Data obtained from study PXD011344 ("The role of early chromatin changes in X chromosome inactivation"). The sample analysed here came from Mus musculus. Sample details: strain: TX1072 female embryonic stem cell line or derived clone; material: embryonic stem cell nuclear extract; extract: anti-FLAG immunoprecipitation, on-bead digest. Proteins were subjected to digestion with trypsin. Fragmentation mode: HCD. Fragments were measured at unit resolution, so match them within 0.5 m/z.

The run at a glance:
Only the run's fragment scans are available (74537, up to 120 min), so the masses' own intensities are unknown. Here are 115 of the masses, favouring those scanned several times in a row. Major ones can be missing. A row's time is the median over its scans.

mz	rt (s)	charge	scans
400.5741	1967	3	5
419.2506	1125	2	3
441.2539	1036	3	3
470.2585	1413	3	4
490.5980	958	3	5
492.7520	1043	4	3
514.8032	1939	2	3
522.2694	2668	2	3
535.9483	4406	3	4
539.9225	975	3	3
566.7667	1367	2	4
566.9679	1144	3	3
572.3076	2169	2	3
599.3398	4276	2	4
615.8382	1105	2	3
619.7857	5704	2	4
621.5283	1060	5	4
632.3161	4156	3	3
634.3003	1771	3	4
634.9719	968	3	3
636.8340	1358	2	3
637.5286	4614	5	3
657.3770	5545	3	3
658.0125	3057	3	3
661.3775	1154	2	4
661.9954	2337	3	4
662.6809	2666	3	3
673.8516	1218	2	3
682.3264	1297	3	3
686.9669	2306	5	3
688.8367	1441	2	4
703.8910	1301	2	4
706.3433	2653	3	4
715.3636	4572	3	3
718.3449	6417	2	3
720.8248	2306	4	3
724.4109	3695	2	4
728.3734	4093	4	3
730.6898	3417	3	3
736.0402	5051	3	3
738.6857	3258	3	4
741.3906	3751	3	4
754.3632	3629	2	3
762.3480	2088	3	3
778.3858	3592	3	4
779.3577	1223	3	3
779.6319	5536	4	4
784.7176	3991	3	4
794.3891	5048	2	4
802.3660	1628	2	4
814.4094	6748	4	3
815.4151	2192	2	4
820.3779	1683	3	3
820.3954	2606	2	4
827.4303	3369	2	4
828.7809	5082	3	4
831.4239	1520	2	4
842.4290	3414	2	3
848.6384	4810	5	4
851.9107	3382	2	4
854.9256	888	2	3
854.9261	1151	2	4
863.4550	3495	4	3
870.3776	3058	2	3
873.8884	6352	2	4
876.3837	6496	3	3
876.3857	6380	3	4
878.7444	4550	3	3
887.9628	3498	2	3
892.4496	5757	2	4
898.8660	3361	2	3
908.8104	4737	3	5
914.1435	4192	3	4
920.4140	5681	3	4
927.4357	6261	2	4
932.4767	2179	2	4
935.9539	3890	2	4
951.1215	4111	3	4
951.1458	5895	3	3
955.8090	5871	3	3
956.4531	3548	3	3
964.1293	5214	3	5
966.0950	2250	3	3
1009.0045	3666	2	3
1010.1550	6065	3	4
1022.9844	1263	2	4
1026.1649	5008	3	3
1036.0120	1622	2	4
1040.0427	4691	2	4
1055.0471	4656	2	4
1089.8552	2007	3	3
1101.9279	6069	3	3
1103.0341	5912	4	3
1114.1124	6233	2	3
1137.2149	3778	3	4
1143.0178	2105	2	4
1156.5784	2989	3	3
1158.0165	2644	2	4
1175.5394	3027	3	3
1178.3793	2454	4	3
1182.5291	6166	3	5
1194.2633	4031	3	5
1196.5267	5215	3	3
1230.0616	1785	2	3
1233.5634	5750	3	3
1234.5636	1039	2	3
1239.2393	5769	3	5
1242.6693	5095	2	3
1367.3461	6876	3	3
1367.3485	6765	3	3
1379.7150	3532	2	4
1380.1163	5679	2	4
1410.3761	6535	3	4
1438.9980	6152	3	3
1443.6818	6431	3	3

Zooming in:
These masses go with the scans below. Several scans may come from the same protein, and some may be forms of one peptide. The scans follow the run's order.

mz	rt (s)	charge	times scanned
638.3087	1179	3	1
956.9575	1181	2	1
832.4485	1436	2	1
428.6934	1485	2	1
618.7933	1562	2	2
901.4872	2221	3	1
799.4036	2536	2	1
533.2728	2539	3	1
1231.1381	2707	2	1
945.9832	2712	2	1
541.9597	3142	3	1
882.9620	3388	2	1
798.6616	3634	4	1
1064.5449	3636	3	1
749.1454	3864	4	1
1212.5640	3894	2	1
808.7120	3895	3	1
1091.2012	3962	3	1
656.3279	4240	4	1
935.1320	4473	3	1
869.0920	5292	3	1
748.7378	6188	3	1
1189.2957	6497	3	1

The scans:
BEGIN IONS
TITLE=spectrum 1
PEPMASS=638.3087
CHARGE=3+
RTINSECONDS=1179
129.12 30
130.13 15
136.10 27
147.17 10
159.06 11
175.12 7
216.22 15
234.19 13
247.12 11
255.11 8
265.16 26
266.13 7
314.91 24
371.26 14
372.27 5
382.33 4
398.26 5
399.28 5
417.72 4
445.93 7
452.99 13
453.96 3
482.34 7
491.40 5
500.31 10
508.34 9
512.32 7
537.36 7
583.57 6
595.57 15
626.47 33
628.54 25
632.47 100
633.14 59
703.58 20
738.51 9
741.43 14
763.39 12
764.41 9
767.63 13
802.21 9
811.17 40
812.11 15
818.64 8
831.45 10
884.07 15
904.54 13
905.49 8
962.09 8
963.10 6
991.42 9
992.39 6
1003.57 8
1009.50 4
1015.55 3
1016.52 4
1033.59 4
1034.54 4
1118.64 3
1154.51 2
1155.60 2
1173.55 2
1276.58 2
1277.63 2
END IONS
Interpreted peaks: 147.17 [y1 +K], 234.19 [y2 +S], 371.26 [y3 +H], 500.31 [y4 +E], 628.54 [y5 +K], 314.91 [y5^2], 741.43 [y6 +L], 904.54 [y7 +Y], 452.99 [y7^2], 1033.59 [y8 +E], 1276.58 [y10 +GW], 703.58 [y11^2 +E], 767.63 [y12^2 +K], 512.32 [y12^3], 811.17 [y13^2 +S], 595.57 [y14^3 +Y], 1009.50 [b8], 884.07 [b14^2], 129.12 [y1-H2O], 216.22 [y2-H2O], 482.34 [y4-H2O], 1015.55 [y8-H2O], 1016.52 [y8-NH3], 991.42 [b8-H2O], 1154.51 [b9-H2O], 831.45 [b13-H2O^2], 265.16 [a2], 508.34 [b4 or y8-H2O^2], 632.47 [p-H2O^3], 136.10 [Y immonium], 159.06 [W immonium], 372.27 [y3 M+1], 905.49 [y7 M+1], 992.39 [b8-H2O M+1], 1277.63 [y10 M+1]
Ranking:
- EYSKEGWEYLKEHSK [near certain]
Source protein: MICOS complex subunit MIC13 (Micos13, Q8R404)

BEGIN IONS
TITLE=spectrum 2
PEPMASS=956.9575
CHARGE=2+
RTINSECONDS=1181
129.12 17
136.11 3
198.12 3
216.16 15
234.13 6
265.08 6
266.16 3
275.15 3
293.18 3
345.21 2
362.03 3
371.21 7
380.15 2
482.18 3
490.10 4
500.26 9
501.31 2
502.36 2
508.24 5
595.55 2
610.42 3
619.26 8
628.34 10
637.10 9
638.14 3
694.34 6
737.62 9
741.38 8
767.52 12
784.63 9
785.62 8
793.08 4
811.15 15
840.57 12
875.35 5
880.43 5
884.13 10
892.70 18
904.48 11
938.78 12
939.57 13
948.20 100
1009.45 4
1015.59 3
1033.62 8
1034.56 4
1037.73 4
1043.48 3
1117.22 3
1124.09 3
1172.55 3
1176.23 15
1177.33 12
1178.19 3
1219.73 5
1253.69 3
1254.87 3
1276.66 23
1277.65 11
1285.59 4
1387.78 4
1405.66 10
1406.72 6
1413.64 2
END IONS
Same neutral mass as scan 1, in a different charge state and at about the same time. Shared peaks include that scan's y4, y5, y6, y7, y8, y10, y12^2 and y13^2.
Interpreted peaks: 234.13 [y2 +SK], 371.21 [y3 +H], 500.26 [y4 +E], 628.34 [y5 +K], 741.38 [y6 +L], 904.48 [y7 +Y], 1033.62 [y8 +E], 1219.73 [y9 +W], 1276.66 [y10 +G], 1405.66 [y11 +E], 767.52 [y12^2 +K], 811.15 [y13^2 +S], 892.70 [y14^2 +Y], 293.18 [b2 +EY], 380.15 [b3 +S], 508.24 [b4 +K], 637.10 [b5 +E], 694.34 [b6 +G], 880.43 [b7 +W], 1009.45 [b8 +E], 1172.55 [b9 +Y], 1285.59 [b10 +L], 1413.64 [b11 +K], 840.57 [b13^2 +EH], 129.12 [y1-H2O], 216.16 [y2-H2O], 482.18 [y4-H2O], 1015.59 [y8-H2O], 1387.78 [y11-H2O], 275.15 [b2-H2O], 362.03 [b3-H2O], 490.10 [b4-H2O], 619.26 [b5-H2O], 265.08 [a2], 948.20 [p-H2O^2], 136.11 [Y immonium], 501.31 [y4 M+1], 638.14 [b5 M+1], 1034.56 [y8 M+1], 1277.65 [y10 M+1], 1406.72 [y11 M+1]
Ranking:
- EYSKEGWEYLKEHSK [near certain]
Source protein: MICOS complex subunit MIC13 (Micos13, Q8R404)

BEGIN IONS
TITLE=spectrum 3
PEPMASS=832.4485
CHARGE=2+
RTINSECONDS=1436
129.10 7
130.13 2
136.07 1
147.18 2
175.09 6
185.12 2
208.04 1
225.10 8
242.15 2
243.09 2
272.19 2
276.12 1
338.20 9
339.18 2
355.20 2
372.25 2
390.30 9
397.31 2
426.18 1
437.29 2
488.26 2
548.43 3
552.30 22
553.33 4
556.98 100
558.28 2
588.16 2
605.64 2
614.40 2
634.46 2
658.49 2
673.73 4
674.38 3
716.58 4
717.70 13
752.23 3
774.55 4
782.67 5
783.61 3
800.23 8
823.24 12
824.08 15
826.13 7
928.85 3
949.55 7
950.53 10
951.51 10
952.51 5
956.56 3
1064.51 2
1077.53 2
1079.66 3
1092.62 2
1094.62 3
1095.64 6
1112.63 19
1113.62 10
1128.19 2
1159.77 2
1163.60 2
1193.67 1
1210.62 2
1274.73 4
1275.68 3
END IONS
Interpreted peaks: 175.09 [y1 +R], 390.30 [y3 +QS], 774.55 [y6 +LRD], 1112.63 [y9 +PQI], 556.98 [y9^2], 614.40 [y10^2 +D], 225.10 [b2 +SH], 338.20 [b3 +L], 437.29 [b4 +V], 552.30 [b5 +D], 1159.77 [b10], 1274.73 [b11 +D], 488.26 [y4-NH3], 1094.62 [y9-H2O], 1095.64 [y9-NH3], 1210.62 [y10-NH3], 823.24 [p-H2O^2], 553.33 [b5 M+1], 1113.62 [y9 M+1], 1275.68 [b11 M+1]
Ranking:
- SHLVDPQILRDQSR [near certain]
Source protein: Inactive tyrosine-protein kinase PEAK1 (Peak1, Q69Z38)

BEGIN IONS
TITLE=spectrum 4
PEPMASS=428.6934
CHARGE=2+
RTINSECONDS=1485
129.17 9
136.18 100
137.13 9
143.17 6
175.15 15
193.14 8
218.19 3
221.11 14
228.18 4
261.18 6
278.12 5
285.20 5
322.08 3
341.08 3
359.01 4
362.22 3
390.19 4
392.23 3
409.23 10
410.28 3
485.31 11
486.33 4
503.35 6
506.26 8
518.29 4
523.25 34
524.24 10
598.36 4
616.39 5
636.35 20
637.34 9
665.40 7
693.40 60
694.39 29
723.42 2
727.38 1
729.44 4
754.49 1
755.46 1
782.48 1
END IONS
Interpreted peaks: 175.15 [y1 +R], 278.12 [y2 +C], 409.23 [y3 +M], 523.25 [y4 +N], 636.35 [y5 +L], 693.40 [y6 +G], 221.11 [b2 +YG], 261.18 [y2-NH3], 392.23 [y3-NH3], 506.26 [y4-NH3], 665.40 [b6-NH3], 193.14 [a2], 410.28 [y3 M+1], 524.24 [y4 M+1], 637.34 [y5 M+1], 694.39 [y6 M+1]
Ranking:
- YGLNMCR [near certain]
Source protein: Small ribosomal subunit protein uS14 (Rps29, P62274)

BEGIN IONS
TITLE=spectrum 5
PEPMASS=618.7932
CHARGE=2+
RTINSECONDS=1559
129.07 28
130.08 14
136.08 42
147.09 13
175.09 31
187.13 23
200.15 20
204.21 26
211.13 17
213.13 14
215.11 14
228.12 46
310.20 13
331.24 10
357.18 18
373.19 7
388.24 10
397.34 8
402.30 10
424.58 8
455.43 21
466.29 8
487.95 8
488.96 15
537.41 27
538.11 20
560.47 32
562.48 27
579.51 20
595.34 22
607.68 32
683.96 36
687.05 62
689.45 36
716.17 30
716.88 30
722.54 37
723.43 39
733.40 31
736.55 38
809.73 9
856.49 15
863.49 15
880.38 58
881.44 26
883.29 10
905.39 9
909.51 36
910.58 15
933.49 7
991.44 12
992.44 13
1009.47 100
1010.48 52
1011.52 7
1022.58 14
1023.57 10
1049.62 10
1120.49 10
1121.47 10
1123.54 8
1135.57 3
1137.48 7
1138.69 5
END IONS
Interpreted peaks: 175.09 [y1 +R], 402.30 [y3 +LN], 310.20 [y5^2 +NC], 733.40 [y6 +N], 880.38 [y7 +F], 1009.47 [y8 +E], 1137.48 [y9 +Q], 228.12 [b2 +VQ], 357.18 [b3 +E], 991.44 [y8-H2O], 992.44 [y8-NH3], 1120.49 [y9-NH3], 211.13 [b2-NH3], 200.15 [a2], 881.44 [y7 M+1], 1010.48 [y8 M+1]
Ranking:
- VQEFNNCLNR [near certain]
Source protein: Inactive tyrosine-protein kinase PEAK1 (Peak1, Q69Z38)

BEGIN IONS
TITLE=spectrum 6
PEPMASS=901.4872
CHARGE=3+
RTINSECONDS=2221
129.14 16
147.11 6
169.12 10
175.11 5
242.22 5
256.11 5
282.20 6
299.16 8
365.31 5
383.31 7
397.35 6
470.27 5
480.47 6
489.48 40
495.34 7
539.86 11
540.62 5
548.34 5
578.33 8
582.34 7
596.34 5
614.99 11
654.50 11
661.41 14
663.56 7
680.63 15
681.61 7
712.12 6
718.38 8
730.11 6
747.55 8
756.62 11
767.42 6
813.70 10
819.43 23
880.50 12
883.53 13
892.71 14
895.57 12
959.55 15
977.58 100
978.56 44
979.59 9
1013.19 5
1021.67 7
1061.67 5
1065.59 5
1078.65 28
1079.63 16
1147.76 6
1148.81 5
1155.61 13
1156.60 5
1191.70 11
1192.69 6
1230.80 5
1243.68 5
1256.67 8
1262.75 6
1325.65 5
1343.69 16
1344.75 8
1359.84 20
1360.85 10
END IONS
Interpreted peaks: 147.11 [y1 +K], 397.35 [y3 +HL], 582.34 [y5 +NA], 880.50 [y8 +GQI], 977.58 [y9 +P], 489.48 [y9^2], 1078.65 [y10 +T], 539.86 [y10^2], 1191.70 [y11 +L], 596.34 [y11^2], 1262.75 [y12 +A], 1359.84 [y13 +P], 680.63 [y13^2], 1021.67 [y20^2], 299.16 [b3 +IKG], 661.41 [b7], 959.55 [b10 +PNS], 1155.61 [b12 +PV], 578.33 [b12^2], 1256.67 [b13 +T], 1343.69 [b14 +S], 756.62 [b16^2 +PA], 129.14 [y1-H2O], 282.20 [b3-NH3], 1325.65 [b14-H2O], 663.56 [b14-H2O^2], 747.55 [b16-H2O^2], 895.57 [p-H2O^3], 978.56 [y9 M+1], 1079.63 [y10 M+1], 1156.60 [b12 M+1], 1192.69 [y11 M+1], 1344.75 [b14 M+1], 1360.85 [y13 M+1]
Ranking:
- IKGSSSTPNSPVTSPALTPGQINAHLK [near certain]
Source protein: Inactive tyrosine-protein kinase PEAK1 (Peak1, Q69Z38)

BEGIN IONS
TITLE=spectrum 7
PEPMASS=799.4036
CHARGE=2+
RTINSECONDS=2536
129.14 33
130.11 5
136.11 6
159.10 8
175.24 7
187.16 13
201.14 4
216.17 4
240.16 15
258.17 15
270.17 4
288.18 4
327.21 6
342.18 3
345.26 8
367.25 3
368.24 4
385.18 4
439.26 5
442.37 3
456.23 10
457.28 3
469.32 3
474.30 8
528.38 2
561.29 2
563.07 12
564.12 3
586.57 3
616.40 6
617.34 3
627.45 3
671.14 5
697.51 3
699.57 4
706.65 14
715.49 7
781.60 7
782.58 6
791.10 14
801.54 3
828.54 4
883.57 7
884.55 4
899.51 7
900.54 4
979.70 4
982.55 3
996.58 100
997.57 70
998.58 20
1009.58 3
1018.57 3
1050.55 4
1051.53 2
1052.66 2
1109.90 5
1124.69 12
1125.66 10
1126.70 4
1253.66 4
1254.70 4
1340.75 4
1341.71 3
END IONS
Interpreted peaks: 175.24 [y1 +R], 469.32 [y3 +MY], 616.40 [y4 +F], 715.49 [y5 +V], 828.54 [y6 +I], 899.51 [y7 +A], 996.58 [y8 +P], 1124.69 [y9 +K], 563.07 [y9^2], 627.45 [y10^2 +E], 1340.75 [y11 +S], 671.14 [y11^2], 706.65 [y12^2 +A], 187.16 [b2 +GE], 258.17 [b3 +A], 345.26 [b4 +S], 474.30 [b5 +E], 699.57 [b7 +KP], 883.57 [b9 +AI], 982.55 [b10 +V], 979.70 [y8-NH3], 240.16 [b3-H2O], 327.21 [b4-H2O], 456.23 [b5-H2O], 159.10 [a2], 136.11 [Y immonium], 884.55 [b9 M+1], 900.54 [y7 M+1], 997.57 [y8 M+1], 1125.66 [y9 M+1], 1341.71 [y11 M+1]
Ranking:
- GEASEKPAIVFMYR [near certain]
Source protein: Inactive tyrosine-protein kinase PEAK1 (Peak1, Q69Z38)

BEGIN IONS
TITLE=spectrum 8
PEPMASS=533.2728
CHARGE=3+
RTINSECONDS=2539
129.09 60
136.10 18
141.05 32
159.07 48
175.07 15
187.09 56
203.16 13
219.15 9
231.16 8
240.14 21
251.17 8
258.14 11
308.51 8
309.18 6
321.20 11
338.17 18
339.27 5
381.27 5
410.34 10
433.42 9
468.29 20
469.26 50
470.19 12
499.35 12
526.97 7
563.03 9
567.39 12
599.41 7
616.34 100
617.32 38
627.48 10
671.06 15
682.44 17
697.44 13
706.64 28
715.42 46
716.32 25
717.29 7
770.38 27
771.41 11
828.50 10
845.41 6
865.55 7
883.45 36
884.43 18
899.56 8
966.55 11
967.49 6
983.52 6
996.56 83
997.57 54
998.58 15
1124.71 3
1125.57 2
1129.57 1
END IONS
The same neutral mass as scan 7, at another charge and at about the same time. Shared peaks include that scan's y6, y7, y8, y9, y9^2, y10^2, y11^2 and y12^2.
Interpreted peaks: 175.07 [y1 +R], 338.17 [y2 +Y], 469.26 [y3 +M], 616.34 [y4 +F], 715.42 [y5 +V], 828.50 [y6 +I], 899.56 [y7 +A], 996.56 [y8 +P], 1124.71 [y9 +K], 563.03 [y9^2], 627.48 [y10^2 +E], 671.06 [y11^2 +S], 706.64 [y12^2 +A], 187.09 [b2 +GE], 258.14 [b3 +A], 770.38 [b8], 883.45 [b9 +I], 1129.57 [b11 +VF], 321.20 [y2-NH3], 599.41 [y4-NH3], 240.14 [b3-H2O], 865.55 [b9-H2O], 433.42 [b9-H2O^2], 159.07 [a2], 697.44 [y12-H2O^2 or y5-H2O], 136.10 [Y immonium], 470.19 [y3 M+1], 617.32 [y4 M+1], 716.32 [y5 M+1], 771.41 [b8 M+1], 884.43 [b9 M+1], 997.57 [y8 M+1], 1125.57 [y9 M+1]
Ranking:
- GEASEKPAIVFMYR [near certain]
Source protein: Inactive tyrosine-protein kinase PEAK1 (Peak1, Q69Z38)

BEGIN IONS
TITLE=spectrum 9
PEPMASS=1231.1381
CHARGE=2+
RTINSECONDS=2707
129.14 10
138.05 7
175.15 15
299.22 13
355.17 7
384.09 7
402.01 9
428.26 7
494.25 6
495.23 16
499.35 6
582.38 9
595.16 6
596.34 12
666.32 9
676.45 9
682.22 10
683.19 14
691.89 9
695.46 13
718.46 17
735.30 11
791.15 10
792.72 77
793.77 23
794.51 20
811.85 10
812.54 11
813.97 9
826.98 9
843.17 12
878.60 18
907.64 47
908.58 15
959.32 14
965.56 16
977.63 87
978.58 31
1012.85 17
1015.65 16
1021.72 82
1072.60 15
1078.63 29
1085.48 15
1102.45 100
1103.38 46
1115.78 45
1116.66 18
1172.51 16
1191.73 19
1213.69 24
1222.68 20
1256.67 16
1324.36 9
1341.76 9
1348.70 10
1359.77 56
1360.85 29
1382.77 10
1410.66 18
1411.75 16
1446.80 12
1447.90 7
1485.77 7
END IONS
Against scan 6, this peptide measures about 241.18 Da lighter. Shared peaks include that scan's y5, y9, y10, y11, y13 and y20^2. Moved by the same mass: scan 6's b10 to 718.46 (b8 here), b13 to 1015.65 (b11 here), b14 to 1102.45 (b12 here).
Interpreted peaks: 582.38 [y5], 695.46 [y6 +I], 977.63 [y9 +PGQ], 1078.63 [y10 +T], 1191.73 [y11 +L], 1359.77 [y13 +PA], 1446.80 [y14 +S], 1021.72 [y20^2], 1115.78 [y22^2 +ST], 718.46 [b8], 1015.65 [b11 +PVT], 1102.45 [b12 +S], 129.14 [y1-H2O], 499.35 [b6-H2O], 1085.48 [b12-NH3], 978.58 [y9 M+1], 1103.38 [b12 M+1], 1360.85 [y13 M+1], 1447.90 [y14 M+1]
Ranking:
- GSSSTPNSPVTSPALTPGQINAHLK [very likely]
Source protein: Inactive tyrosine-protein kinase PEAK1 (Peak1, Q69Z38)

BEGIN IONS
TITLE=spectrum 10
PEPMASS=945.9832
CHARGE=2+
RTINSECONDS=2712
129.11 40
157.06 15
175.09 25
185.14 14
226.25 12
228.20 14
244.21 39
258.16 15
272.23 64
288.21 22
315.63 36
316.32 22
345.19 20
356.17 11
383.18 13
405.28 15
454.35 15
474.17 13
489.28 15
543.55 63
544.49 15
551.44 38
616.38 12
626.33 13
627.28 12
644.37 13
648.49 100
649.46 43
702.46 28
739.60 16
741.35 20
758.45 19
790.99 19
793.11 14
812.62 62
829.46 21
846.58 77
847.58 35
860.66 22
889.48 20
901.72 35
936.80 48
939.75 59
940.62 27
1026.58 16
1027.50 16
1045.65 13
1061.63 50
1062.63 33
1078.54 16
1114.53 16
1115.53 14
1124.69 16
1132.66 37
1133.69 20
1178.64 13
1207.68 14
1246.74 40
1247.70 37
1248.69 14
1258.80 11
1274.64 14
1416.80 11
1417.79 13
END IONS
Interpreted peaks: 244.21 [y2 +PK], 454.35 [y4 +PL], 551.44 [y5 +P], 648.49 [y6 +P], 846.58 [y8 +PT], 1061.63 [y10 +SQ], 1132.66 [y11 +A], 1246.74 [y12 +N], 1416.80 [y14 +GL], 345.19 [b3 +TDQ], 474.17 [b4 +E], 644.37 [b6 +GL], 758.45 [b7 +N], 829.46 [b8 +A], 129.11 [y1-H2O], 226.25 [y2-H2O], 626.33 [b6-H2O], 741.35 [b7-NH3], 1026.58 [b10-H2O], 1027.50 [b10-NH3], 616.38 [a6], 936.80 [p-H2O^2], 649.46 [y6 M+1], 847.58 [y8 M+1], 1062.63 [y10 M+1], 1133.69 [y11 M+1], 1247.70 [y12 M+1]
Ranking:
- TDQEGLNASQPTPPPLPK at M+1 [near certain]
Source protein: Inactive tyrosine-protein kinase PEAK1 (Peak1, Q69Z38)

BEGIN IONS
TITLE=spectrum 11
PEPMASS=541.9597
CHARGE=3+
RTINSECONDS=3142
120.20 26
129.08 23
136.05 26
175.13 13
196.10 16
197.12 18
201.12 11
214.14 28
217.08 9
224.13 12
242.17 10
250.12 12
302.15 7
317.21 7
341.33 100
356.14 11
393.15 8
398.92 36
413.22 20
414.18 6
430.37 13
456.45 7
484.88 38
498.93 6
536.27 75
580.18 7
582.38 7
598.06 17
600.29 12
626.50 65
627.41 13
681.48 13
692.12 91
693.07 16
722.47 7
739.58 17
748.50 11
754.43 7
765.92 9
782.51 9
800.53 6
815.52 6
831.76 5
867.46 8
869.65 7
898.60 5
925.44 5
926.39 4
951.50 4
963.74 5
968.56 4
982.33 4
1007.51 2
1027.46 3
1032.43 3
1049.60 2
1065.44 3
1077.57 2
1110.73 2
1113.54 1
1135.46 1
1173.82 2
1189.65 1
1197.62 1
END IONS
Interpreted peaks: 175.13 [y1 +R], 430.37 [y3 +RV], 681.48 [y6 +GPP], 341.33 [y6^2], 398.92 [y7^2 +D], 456.45 [y8^2 +D], 968.56 [y9 +G], 484.88 [y9^2], 626.50 [y12^2 +GLL], 692.12 [y13^2 +M], 748.50 [y14^2 +L], 242.17 [b2 +QL], 951.50 [y9-NH3], 739.58 [y14-H2O^2], 224.13 [b2-H2O], 356.14 [b3-NH3], 925.44 [b9-H2O], 214.14 [a2], 413.22 [b4-NH3 or y3-NH3], 598.06 [y11^2 or b12^2], 536.27 [p-H2O^3]
Ranking:
- QLMGLLGDDGPPRVR [near certain]
Source protein: Undifferentiated embryonic cell transcription factor 1 (Utf1, Q6J1H4)

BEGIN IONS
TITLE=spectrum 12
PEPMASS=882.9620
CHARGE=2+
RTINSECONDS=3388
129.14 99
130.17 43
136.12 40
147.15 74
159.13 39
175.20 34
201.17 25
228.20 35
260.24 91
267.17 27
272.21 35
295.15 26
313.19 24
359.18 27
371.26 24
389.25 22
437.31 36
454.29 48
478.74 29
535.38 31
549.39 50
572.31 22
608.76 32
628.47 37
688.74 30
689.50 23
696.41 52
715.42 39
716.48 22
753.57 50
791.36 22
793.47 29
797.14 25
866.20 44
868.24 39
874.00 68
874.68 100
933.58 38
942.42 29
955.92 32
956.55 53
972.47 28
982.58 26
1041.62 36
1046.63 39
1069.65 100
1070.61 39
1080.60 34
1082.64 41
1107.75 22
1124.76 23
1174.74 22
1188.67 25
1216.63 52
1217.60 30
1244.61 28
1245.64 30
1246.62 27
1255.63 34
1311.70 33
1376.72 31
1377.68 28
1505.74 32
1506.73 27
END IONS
Interpreted peaks: 147.15 [y1 +K], 260.24 [y2 +L], 389.25 [y3 +E], 549.39 [y5 +GC], 696.41 [y6 +F], 972.47 [y8 +YL], 1311.70 [y11 +PQN], 454.29 [b4], 793.47 [b7 +PQN], 956.55 [b8 +Y], 1069.65 [b9 +L], 1216.63 [b10 +F], 1376.72 [b12 +GC], 1505.74 [b13 +E], 753.57 [b13^2], 129.14 [y1-H2O], 371.26 [y3-H2O], 437.31 [b4-NH3], 1188.67 [a10], 791.36 [y7-H2O or y13^2], 874.00 [p-H2O^2], 136.12 [Y immonium], 1070.61 [b9 M+1], 1217.60 [b10 M+1], 1377.68 [b12 M+1], 1506.73 [b13 M+1]
Ranking:
- SPLRPQNYLFGCELK [near certain]
Source protein: Nucleophosmin (Npm1, Q61937)

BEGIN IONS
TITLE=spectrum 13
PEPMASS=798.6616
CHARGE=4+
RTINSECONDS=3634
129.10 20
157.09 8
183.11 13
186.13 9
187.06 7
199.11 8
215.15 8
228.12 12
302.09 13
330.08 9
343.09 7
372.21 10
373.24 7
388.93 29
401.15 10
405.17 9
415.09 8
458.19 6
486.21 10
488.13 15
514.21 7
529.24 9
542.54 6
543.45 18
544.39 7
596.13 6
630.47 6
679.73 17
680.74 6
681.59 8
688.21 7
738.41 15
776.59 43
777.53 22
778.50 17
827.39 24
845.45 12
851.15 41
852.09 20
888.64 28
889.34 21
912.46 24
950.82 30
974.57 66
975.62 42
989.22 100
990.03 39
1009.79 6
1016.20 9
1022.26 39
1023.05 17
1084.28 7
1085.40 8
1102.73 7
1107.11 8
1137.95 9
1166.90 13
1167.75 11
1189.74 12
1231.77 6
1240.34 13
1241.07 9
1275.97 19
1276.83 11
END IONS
Interpreted peaks: 372.21 [y3 +PKK], 679.73 [y6 +PPL], 776.59 [y7 +P], 388.93 [y7^2], 974.57 [y9 +PT], 488.13 [y9^2], 1102.73 [y10 +Q], 1189.74 [y11 +S], 688.21 [y13^2 +NA], 1009.79 [y19^2], 1166.90 [y22^2 +GEK], 1240.34 [y23^2 +F], 827.39 [y23^3], 1275.97 [y24^2 +A], 851.15 [y24^3], 888.64 [y25^3 +I], 912.46 [y26^3 +A], 950.82 [y27^3 +D], 989.22 [y28^3 +D], 1022.26 [y29^3 +V], 129.10 [b2 +GA], 228.12 [b3 +V], 343.09 [b4 +D], 458.19 [b5 +D], 529.24 [b6 +A], 1016.20 [b30^3 or y29-H2O^3], 680.74 [y6 M+1], 777.53 [y7 M+1], 975.62 [y9 M+1]
Ranking:
- GAVDDAIAFGEKTDQEGLNASQPTPPPLPKK [near certain]
Source protein: Inactive tyrosine-protein kinase PEAK1 (Peak1, Q69Z38)

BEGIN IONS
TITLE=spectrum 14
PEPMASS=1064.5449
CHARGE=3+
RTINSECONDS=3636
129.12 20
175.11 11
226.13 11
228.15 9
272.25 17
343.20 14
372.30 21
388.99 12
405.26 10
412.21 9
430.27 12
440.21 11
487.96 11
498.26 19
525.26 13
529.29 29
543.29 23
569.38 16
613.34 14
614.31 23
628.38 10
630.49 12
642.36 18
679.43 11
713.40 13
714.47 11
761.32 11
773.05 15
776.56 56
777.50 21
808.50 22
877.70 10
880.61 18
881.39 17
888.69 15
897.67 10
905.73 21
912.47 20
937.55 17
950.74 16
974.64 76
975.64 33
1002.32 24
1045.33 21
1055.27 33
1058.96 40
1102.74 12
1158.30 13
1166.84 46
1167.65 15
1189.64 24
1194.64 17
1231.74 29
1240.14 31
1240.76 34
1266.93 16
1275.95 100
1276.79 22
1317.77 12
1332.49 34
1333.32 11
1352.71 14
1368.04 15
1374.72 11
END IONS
Same neutral mass as scan 13, in a different charge state and at about the same time. The peaks in common include scan 13's y9^2, y10, y11, y22^2, y23^2, y24^2, y25^3 and y26^3.
Interpreted peaks: 372.30 [y3 +PKK], 679.43 [y6 +PPL], 776.56 [y7 +P], 388.99 [y7^2], 877.70 [y8 +T], 974.64 [y9 +P], 487.96 [y9^2], 1102.74 [y10 +Q], 1189.64 [y11 +S], 1374.72 [y13 +NA], 773.05 [y15^2 +GL], 1166.84 [y22^2], 1240.14 [y23^2 +F], 1275.95 [y24^2 +A], 1332.49 [y25^2 +I], 888.69 [y25^3], 1368.04 [y26^2 +A], 912.47 [y26^3], 129.12 [b2 +GA], 228.15 [b3 +V], 343.20 [b4 +D], 529.29 [b6 +DA], 642.36 [b7 +I], 713.40 [b8 +A], 1002.32 [b20^2], 440.21 [b5-H2O], 430.27 [a5], 614.31 [a7], 1058.96 [p-H2O^3], 777.50 [y7 M+1], 975.64 [y9 M+1]
Ranking:
- GAVDDAIAFGEKTDQEGLNASQPTPPPLPKK [near certain]
Source protein: Inactive tyrosine-protein kinase PEAK1 (Peak1, Q69Z38)

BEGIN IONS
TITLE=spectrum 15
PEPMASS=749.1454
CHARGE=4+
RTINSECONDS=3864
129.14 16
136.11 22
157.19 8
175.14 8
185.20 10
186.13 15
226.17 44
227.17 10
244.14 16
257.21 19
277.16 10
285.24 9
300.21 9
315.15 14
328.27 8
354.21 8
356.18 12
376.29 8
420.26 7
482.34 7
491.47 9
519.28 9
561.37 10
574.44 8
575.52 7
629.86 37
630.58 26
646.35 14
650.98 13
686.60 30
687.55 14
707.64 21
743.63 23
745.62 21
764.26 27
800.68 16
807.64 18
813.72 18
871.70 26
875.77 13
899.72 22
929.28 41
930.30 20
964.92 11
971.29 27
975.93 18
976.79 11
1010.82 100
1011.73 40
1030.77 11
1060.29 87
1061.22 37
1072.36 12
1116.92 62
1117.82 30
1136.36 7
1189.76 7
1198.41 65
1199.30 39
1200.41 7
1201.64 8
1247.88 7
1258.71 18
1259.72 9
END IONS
Interpreted peaks: 1201.64 [y11], 1258.71 [y12 +G], 629.86 [y12^2], 686.60 [y13^2 +L], 807.64 [y15^2 +EL], 871.70 [y16^2 +Q], 929.28 [y17^2 +D], 1010.82 [y18^2 +Y], 1060.29 [y19^2 +V], 1116.92 [y20^2 +L], 1198.41 [y21^2 +Y], 1247.88 [y22^2 +V], 244.14 [b3 +GSV], 315.15 [b4 +A], 129.14 [y1-H2O], 285.24 [y2-H2O], 226.17 [b3-H2O], 354.21 [b5-H2O], 482.34 [b7-H2O], 136.11 [Y immonium], 1259.72 [y12 M+1]
Ranking:
- GSVAGGAVYLVYDQELLGPSDKSEAALRK [near certain]
Source protein: MICOS complex subunit MIC13 (Micos13, Q8R404)

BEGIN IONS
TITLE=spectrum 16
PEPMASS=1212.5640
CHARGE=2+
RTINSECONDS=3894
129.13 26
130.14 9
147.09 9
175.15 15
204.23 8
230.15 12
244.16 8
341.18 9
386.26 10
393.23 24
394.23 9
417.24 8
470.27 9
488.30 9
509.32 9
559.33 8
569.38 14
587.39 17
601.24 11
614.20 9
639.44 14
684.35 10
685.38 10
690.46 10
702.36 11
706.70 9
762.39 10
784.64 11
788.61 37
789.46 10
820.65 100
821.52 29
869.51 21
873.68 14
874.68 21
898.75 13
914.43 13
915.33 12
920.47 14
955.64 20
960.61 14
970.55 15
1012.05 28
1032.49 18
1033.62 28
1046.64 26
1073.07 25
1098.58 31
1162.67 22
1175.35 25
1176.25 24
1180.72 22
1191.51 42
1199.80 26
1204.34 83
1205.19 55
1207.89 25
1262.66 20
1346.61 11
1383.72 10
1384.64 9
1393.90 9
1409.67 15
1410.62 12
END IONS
Interpreted peaks: 175.15 [y1 +R], 393.23 [y3 +FA], 639.44 [y5 +MD], 869.51 [y7 +TE], 1032.49 [y8 +Y], 1033.62 [y16^2], 230.15 [b2 +TK], 488.30 [b4 +EE], 587.39 [b5 +V], 341.18 [b3-H2O], 470.27 [b4-H2O], 569.38 [b5-H2O], 684.35 [b6-NH3], 559.33 [a5], 394.23 [y3 M+1]
Ranking:
- TKEEVNEWFTKYTEMDFAR [near certain]
Source protein: mRNA turnover protein 4 homolog (Mrto4, Q9D0I8)

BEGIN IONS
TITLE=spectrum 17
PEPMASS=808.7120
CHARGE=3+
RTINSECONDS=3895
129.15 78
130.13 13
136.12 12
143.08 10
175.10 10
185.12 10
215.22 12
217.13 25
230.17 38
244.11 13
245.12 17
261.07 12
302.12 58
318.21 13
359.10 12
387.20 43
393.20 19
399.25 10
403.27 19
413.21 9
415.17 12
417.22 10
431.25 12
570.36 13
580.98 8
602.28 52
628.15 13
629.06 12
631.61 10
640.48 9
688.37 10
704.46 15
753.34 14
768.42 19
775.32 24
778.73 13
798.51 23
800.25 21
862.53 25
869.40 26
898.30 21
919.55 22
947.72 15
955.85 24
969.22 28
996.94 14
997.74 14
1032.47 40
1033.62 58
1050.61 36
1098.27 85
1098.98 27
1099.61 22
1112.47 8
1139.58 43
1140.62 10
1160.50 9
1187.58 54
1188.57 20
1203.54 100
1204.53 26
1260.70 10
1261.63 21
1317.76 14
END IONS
The same neutral mass as scan 16, in a different charge state and at about the same time. The peaks in common include that scan's b2, y1, y3, y7, y8 and y16^2.
Interpreted peaks: 175.10 [y1 +R], 393.20 [y3 +FA], 768.42 [y6 +EMD], 869.40 [y7 +T], 1032.47 [y8 +Y], 1160.50 [y9 +K], 580.98 [y9^2], 1261.63 [y10 +T], 631.61 [y10^2], 862.53 [y13^2 +EWF], 919.55 [y14^2 +N], 969.22 [y15^2 +V], 1033.62 [y16^2 +E], 1098.27 [y17^2 +E], 775.32 [y18^3 +K], 230.17 [b2 +TK], 359.10 [b3 +E], 778.73 [b12^2], 570.36 [b5-NH3], 136.12 [Y immonium]
Ranking:
- TKEEVNEWFTKYTEMDFAR [near certain]
Source protein: mRNA turnover protein 4 homolog (Mrto4, Q9D0I8)

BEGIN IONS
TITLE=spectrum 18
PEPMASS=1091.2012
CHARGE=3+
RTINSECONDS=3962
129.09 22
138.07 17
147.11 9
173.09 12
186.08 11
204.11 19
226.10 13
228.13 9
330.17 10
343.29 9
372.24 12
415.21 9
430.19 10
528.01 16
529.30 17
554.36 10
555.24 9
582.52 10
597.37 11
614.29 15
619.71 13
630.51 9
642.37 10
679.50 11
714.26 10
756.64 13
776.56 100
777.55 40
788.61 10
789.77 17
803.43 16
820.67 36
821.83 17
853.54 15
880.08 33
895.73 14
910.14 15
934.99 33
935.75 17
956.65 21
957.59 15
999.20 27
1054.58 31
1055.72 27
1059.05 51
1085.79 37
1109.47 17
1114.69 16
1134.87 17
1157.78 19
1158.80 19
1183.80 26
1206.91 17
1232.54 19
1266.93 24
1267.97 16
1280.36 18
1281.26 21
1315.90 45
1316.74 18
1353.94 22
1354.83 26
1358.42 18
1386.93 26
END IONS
Against scan 13, the neutral mass is about 79.96 Da heavier. Shared peaks include scan 13's b2, b3, b4, b6, y3, y6 and y7. Shifted by that mass, divided by the ion's charge: scan 13's y9 to 1054.58, y9^2 to 528.01, y22^2 to 1206.91, y23^2 to 1280.36, y24^2 to 1315.90.
Interpreted peaks: 147.11 [y1 +K], 372.24 [y3 +PK], 582.52 [y5 +PL], 679.50 [y6 +P], 776.56 [y7 +P], 1054.58 [y9 +PT[Phospho]], 528.01 [y9^2], 999.20 [y18^2], 1206.91 [y22^2], 1280.36 [y23^2 +F], 1315.90 [y24^2 +A], 129.09 [b2 +GA], 228.13 [b3 +V], 343.29 [b4 +D], 529.30 [b6 +DA], 642.37 [b7 +I], 1109.47 [b22^2], 956.65 [y9-H3PO4], 1266.93 [y24-H3PO4^2], 614.29 [a7], 430.19 [a5 or y8-H3PO4^2], 777.55 [y7 M+1]
Ranking:
- GAVDDAIAFGEKTDQEGLNASQPT[Phospho]PPPLPKK [near certain]
Source protein: Inactive tyrosine-protein kinase PEAK1 (Peak1, Q69Z38)

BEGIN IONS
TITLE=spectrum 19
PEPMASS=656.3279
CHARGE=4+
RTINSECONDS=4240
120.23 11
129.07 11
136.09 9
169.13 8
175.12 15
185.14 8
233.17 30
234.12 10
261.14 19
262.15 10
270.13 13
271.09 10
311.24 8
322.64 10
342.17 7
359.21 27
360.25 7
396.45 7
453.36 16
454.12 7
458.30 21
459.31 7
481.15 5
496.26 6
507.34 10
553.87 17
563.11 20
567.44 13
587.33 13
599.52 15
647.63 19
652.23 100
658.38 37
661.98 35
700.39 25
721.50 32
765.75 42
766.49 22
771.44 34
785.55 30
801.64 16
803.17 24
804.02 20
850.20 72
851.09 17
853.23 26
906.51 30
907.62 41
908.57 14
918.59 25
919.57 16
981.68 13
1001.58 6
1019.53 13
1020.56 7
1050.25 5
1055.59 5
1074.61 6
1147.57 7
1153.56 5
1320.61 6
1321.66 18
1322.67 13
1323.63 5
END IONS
Interpreted peaks: 175.12 [y1 +R], 262.15 [y2 +S], 359.21 [y3 +P], 458.30 [y4 +V], 587.33 [y5 +E], 658.38 [y6 +A], 771.44 [y7 +L], 918.59 [y8 +F], 1055.59 [y9 +H], 850.20 [y15^2], 567.44 [y15^3], 907.62 [y16^2 +N], 700.39 [y18^3 +HF], 765.75 [y20^3 +PV], 803.17 [y21^3 +L], 853.23 [b15^2], 342.17 [y3-NH3], 311.24 [b3-H2O], 507.34 [b5-H2O], 906.51 [b8-NH3], 1019.53 [b9-NH3], 599.52 [y11-H2O^2 or y16-H2O^3], 652.23 [p-H2O^4], 120.23 [F immonium], 360.25 [y3 M+1], 459.31 [y4 M+1], 919.57 [y8 M+1], 1020.56 [b9-NH3 M+1]
Ranking:
- QSLPVHFNIQQDCGHFLAEVPSR [near certain]
Source protein: Inactive tyrosine-protein kinase PEAK1 (Peak1, Q69Z38)

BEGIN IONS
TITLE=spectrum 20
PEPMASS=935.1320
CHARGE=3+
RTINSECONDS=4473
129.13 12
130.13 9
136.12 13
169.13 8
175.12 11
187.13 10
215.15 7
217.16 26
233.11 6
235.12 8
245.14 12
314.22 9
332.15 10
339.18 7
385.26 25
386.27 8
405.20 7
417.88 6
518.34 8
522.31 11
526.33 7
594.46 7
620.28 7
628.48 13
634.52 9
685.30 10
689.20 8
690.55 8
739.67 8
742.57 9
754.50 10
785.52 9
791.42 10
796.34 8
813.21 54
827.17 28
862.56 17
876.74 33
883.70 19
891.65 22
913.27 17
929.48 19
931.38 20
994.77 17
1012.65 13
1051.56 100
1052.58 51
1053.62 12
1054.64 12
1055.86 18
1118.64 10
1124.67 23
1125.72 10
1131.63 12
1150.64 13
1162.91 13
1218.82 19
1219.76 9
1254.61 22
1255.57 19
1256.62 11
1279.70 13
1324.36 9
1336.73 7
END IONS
Interpreted peaks: no ion series assigned
Ranking: unknown

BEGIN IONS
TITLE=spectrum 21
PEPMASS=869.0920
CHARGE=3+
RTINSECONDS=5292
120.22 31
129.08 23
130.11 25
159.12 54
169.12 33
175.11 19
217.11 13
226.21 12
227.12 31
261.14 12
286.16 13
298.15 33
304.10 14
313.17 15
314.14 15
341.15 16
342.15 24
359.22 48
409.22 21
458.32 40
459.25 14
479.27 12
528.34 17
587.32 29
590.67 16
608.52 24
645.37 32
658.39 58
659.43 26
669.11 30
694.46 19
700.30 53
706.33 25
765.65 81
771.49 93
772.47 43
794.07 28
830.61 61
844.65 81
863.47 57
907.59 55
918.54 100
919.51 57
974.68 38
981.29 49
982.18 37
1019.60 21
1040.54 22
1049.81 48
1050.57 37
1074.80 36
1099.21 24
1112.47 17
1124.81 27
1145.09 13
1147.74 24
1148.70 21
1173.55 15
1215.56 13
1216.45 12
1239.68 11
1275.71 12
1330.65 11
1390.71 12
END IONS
Relative to scan 19, the neutral mass is about 17.03 Da lighter. The peaks in common include that scan's y4, y5, y6, y7, y8, y16^2, y18^3 and y20^3. Shifted by that mass, divided by the ion's charge: scan 19's b15^2 to 844.65.
Interpreted peaks: 175.11 [y1 +R], 359.22 [y3 +PS], 458.32 [y4 +V], 587.32 [y5 +E], 658.39 [y6 +A], 771.49 [y7 +L], 918.54 [y8 +F], 528.34 [y9^2 +H], 1215.56 [y11 +CG], 608.52 [y11^2], 1330.65 [y12 +D], 794.07 [y14^2 +QQ], 907.59 [y16^2 +NI], 981.29 [y17^2 +F], 1049.81 [y18^2 +H], 700.30 [y18^3], 1099.21 [y19^2 +V], 765.65 [y20^3 +P], 409.22 [b4], 645.37 [b6 +VH], 1019.60 [b9 +FNI], 1275.71 [b11 +QQ], 1390.71 [b12 +D], 844.65 [b15^2 +CGH], 974.68 [b17^2 +FL], 1074.80 [b19^2 +AE], 341.15 [y3-H2O], 342.15 [y3-NH3], 1040.54 [y18-H2O^2], 1147.74 [y20^2 or b10], 863.47 [p-H2O^3], 120.22 [F immonium], 459.25 [y4 M+1], 659.43 [y6 M+1], 772.47 [y7 M+1], 919.51 [y8 M+1], 1216.45 [y11 M+1]
Ranking:
- [Gln->pyro-Glu]-QSLPVHFNIQQDCGHFLAEVPSR [near certain]
Source protein: Inactive tyrosine-protein kinase PEAK1 (Peak1, Q69Z38)

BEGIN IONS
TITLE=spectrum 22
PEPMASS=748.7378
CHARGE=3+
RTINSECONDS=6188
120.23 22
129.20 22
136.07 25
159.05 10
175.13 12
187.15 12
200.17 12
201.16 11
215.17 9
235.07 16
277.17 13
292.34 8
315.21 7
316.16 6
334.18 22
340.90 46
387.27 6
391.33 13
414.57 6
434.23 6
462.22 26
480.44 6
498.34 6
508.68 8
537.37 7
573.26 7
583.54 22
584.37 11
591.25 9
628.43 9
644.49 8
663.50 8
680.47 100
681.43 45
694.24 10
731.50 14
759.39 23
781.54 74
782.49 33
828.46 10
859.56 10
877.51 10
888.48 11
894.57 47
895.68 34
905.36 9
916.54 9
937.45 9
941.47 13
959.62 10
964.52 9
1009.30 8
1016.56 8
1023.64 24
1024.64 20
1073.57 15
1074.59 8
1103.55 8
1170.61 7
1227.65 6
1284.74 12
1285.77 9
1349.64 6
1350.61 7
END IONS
Interpreted peaks: 175.13 [y1 +R], 387.27 [y3 +VL], 583.54 [y5 +PV], 292.34 [y5^2], 680.47 [y6 +P], 340.90 [y6^2], 781.54 [y7 +T], 391.33 [y7^2], 894.57 [y8 +I], 1023.64 [y9 +E], 1170.61 [y10 +F], 1227.65 [y11 +G], 1284.74 [y12 +G], 235.07 [b2 +M[Oxidation]S], 334.18 [b3 +V], 462.22 [b4 +Q], 759.39 [b7 +PTV], 959.62 [b9 +SL], 480.44 [b9^2], 1016.56 [b10 +G], 508.68 [b10^2], 1073.57 [b11 +G], 537.37 [b11^2], 1349.64 [b13 +FE], 663.50 [y6-NH3], 877.51 [y8-NH3], 828.46 [b8-H2O], 941.47 [b9-H2O], 434.23 [a4], 120.23 [F immonium], 584.37 [y5 M+1], 681.43 [y6 M+1], 895.68 [y8 M+1], 1024.64 [y9 M+1], 1074.59 [b11 M+1], 1285.77 [y12 M+1]
Ranking:
- M[Oxidation]SVQPTVSLGGFEITPPVVLR at M+1 [very likely]
Source protein: Nucleophosmin (Npm1, Q61937)

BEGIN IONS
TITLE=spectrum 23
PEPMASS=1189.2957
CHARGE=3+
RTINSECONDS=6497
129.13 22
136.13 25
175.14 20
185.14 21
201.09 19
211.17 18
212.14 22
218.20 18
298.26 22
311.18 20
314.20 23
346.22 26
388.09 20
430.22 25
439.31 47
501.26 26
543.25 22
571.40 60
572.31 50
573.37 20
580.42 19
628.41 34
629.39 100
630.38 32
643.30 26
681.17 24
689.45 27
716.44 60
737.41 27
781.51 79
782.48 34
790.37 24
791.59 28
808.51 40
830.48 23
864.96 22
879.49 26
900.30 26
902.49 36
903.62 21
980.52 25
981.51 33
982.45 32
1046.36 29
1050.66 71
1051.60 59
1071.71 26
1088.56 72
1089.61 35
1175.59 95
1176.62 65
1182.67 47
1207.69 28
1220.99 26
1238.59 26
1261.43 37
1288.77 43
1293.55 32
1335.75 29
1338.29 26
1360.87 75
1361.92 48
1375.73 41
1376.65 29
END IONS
Interpreted peaks: 218.20 [y2 +AK], 346.22 [y3 +Q], 629.39 [y5 +PW], 716.44 [y6 +S], 902.49 [y7 +W], 1088.56 [y9 +GE], 1175.59 [y10 +S], 1288.77 [y11 +I], 1375.73 [y12 +S], 1293.55 [y23^2], 571.40 [b5], 781.51 [b7 +PL], 1050.66 [b10 +PTA], 1360.87 [b13 +PNV], 681.17 [b13^2], 900.30 [b17^2], 981.51 [b18^2 +Y], 1046.36 [b19^2 +E], 201.09 [y2-NH3], 129.13 [a1 or y1-H2O], 136.13 [Y immonium], 630.38 [y5 M+1], 782.48 [b7 M+1], 903.62 [y7 M+1], 1051.60 [b10 M+1], 1089.61 [y9 M+1], 1176.62 [y10 M+1], 1361.92 [b13 M+1], 1376.65 [y12 M+1]
Ranking:
- RITTVPLPTAPNVPIIDYEVSISGEWSPWQAK at M+1 [very likely]
Source protein: Cytoplasmic dynein 1 heavy chain 1 (Dync1h1, Q9JHU4)

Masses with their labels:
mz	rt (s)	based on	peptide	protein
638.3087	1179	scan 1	EYSKEGWEYLKEHSK	Micos13
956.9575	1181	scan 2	EYSKEGWEYLKEHSK	Micos13
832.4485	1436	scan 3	SHLVDPQILRDQSR	Peak1
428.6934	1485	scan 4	YGLNMCR	Rps29
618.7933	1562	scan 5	VQEFNNCLNR	Peak1
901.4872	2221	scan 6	IKGSSSTPNSPVTSPALTPGQINAHLK	Peak1
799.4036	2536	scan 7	GEASEKPAIVFMYR	Peak1
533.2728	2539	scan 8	GEASEKPAIVFMYR	Peak1
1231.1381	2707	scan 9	GSSSTPNSPVTSPALTPGQINAHLK	Peak1
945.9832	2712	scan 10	TDQEGLNASQPTPPPLPK at M+1	Peak1
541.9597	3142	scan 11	QLMGLLGDDGPPRVR	Utf1
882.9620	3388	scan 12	SPLRPQNYLFGCELK	Npm1
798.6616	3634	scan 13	GAVDDAIAFGEKTDQEGLNASQPTPPPLPKK	Peak1
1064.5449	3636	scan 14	GAVDDAIAFGEKTDQEGLNASQPTPPPLPKK	Peak1
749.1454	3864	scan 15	GSVAGGAVYLVYDQELLGPSDKSEAALRK	Micos13
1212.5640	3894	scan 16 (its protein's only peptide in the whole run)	TKEEVNEWFTKYTEMDFAR	Mrto4 (rests on one peptide)
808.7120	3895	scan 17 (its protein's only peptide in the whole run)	TKEEVNEWFTKYTEMDFAR	Mrto4 (rests on one peptide)
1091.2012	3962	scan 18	GAVDDAIAFGEKTDQEGLNASQPT[Phospho]PPPLPKK	Peak1
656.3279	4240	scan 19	QSLPVHFNIQQDCGHFLAEVPSR	Peak1
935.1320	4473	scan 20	unknown	-
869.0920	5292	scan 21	[Gln->pyro-Glu]-QSLPVHFNIQQDCGHFLAEVPSR	Peak1
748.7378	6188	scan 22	M[Oxidation]SVQPTVSLGGFEITPPVVLR at M+1	Npm1
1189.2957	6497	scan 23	RITTVPLPTAPNVPIIDYEVSISGEWSPWQAK at M+1	Dync1h1

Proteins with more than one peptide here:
- Scans 1, 2 and 15: 2 peptides of MICOS complex subunit MIC13 (Micos13, Q8R404). These scans cover residues 15-43 and 105-119 of its 119 residues.
- Scans 3, 5, 6, 7, 8, 9, 10, 13, 14, 18, 19 and 21: 8 peptides of Inactive tyrosine-protein kinase PEAK1 (Peak1, Q69Z38). These scans cover residues 495-521, 703-712, 978-991, 1118-1148, 1368-1390 and 1552-1565 of its 1735 residues.
- Scans 12 and 22: 2 peptides of Nucleophosmin (Npm1, Q61937). These scans cover residues 10-24 and 81-101 of its 292 residues.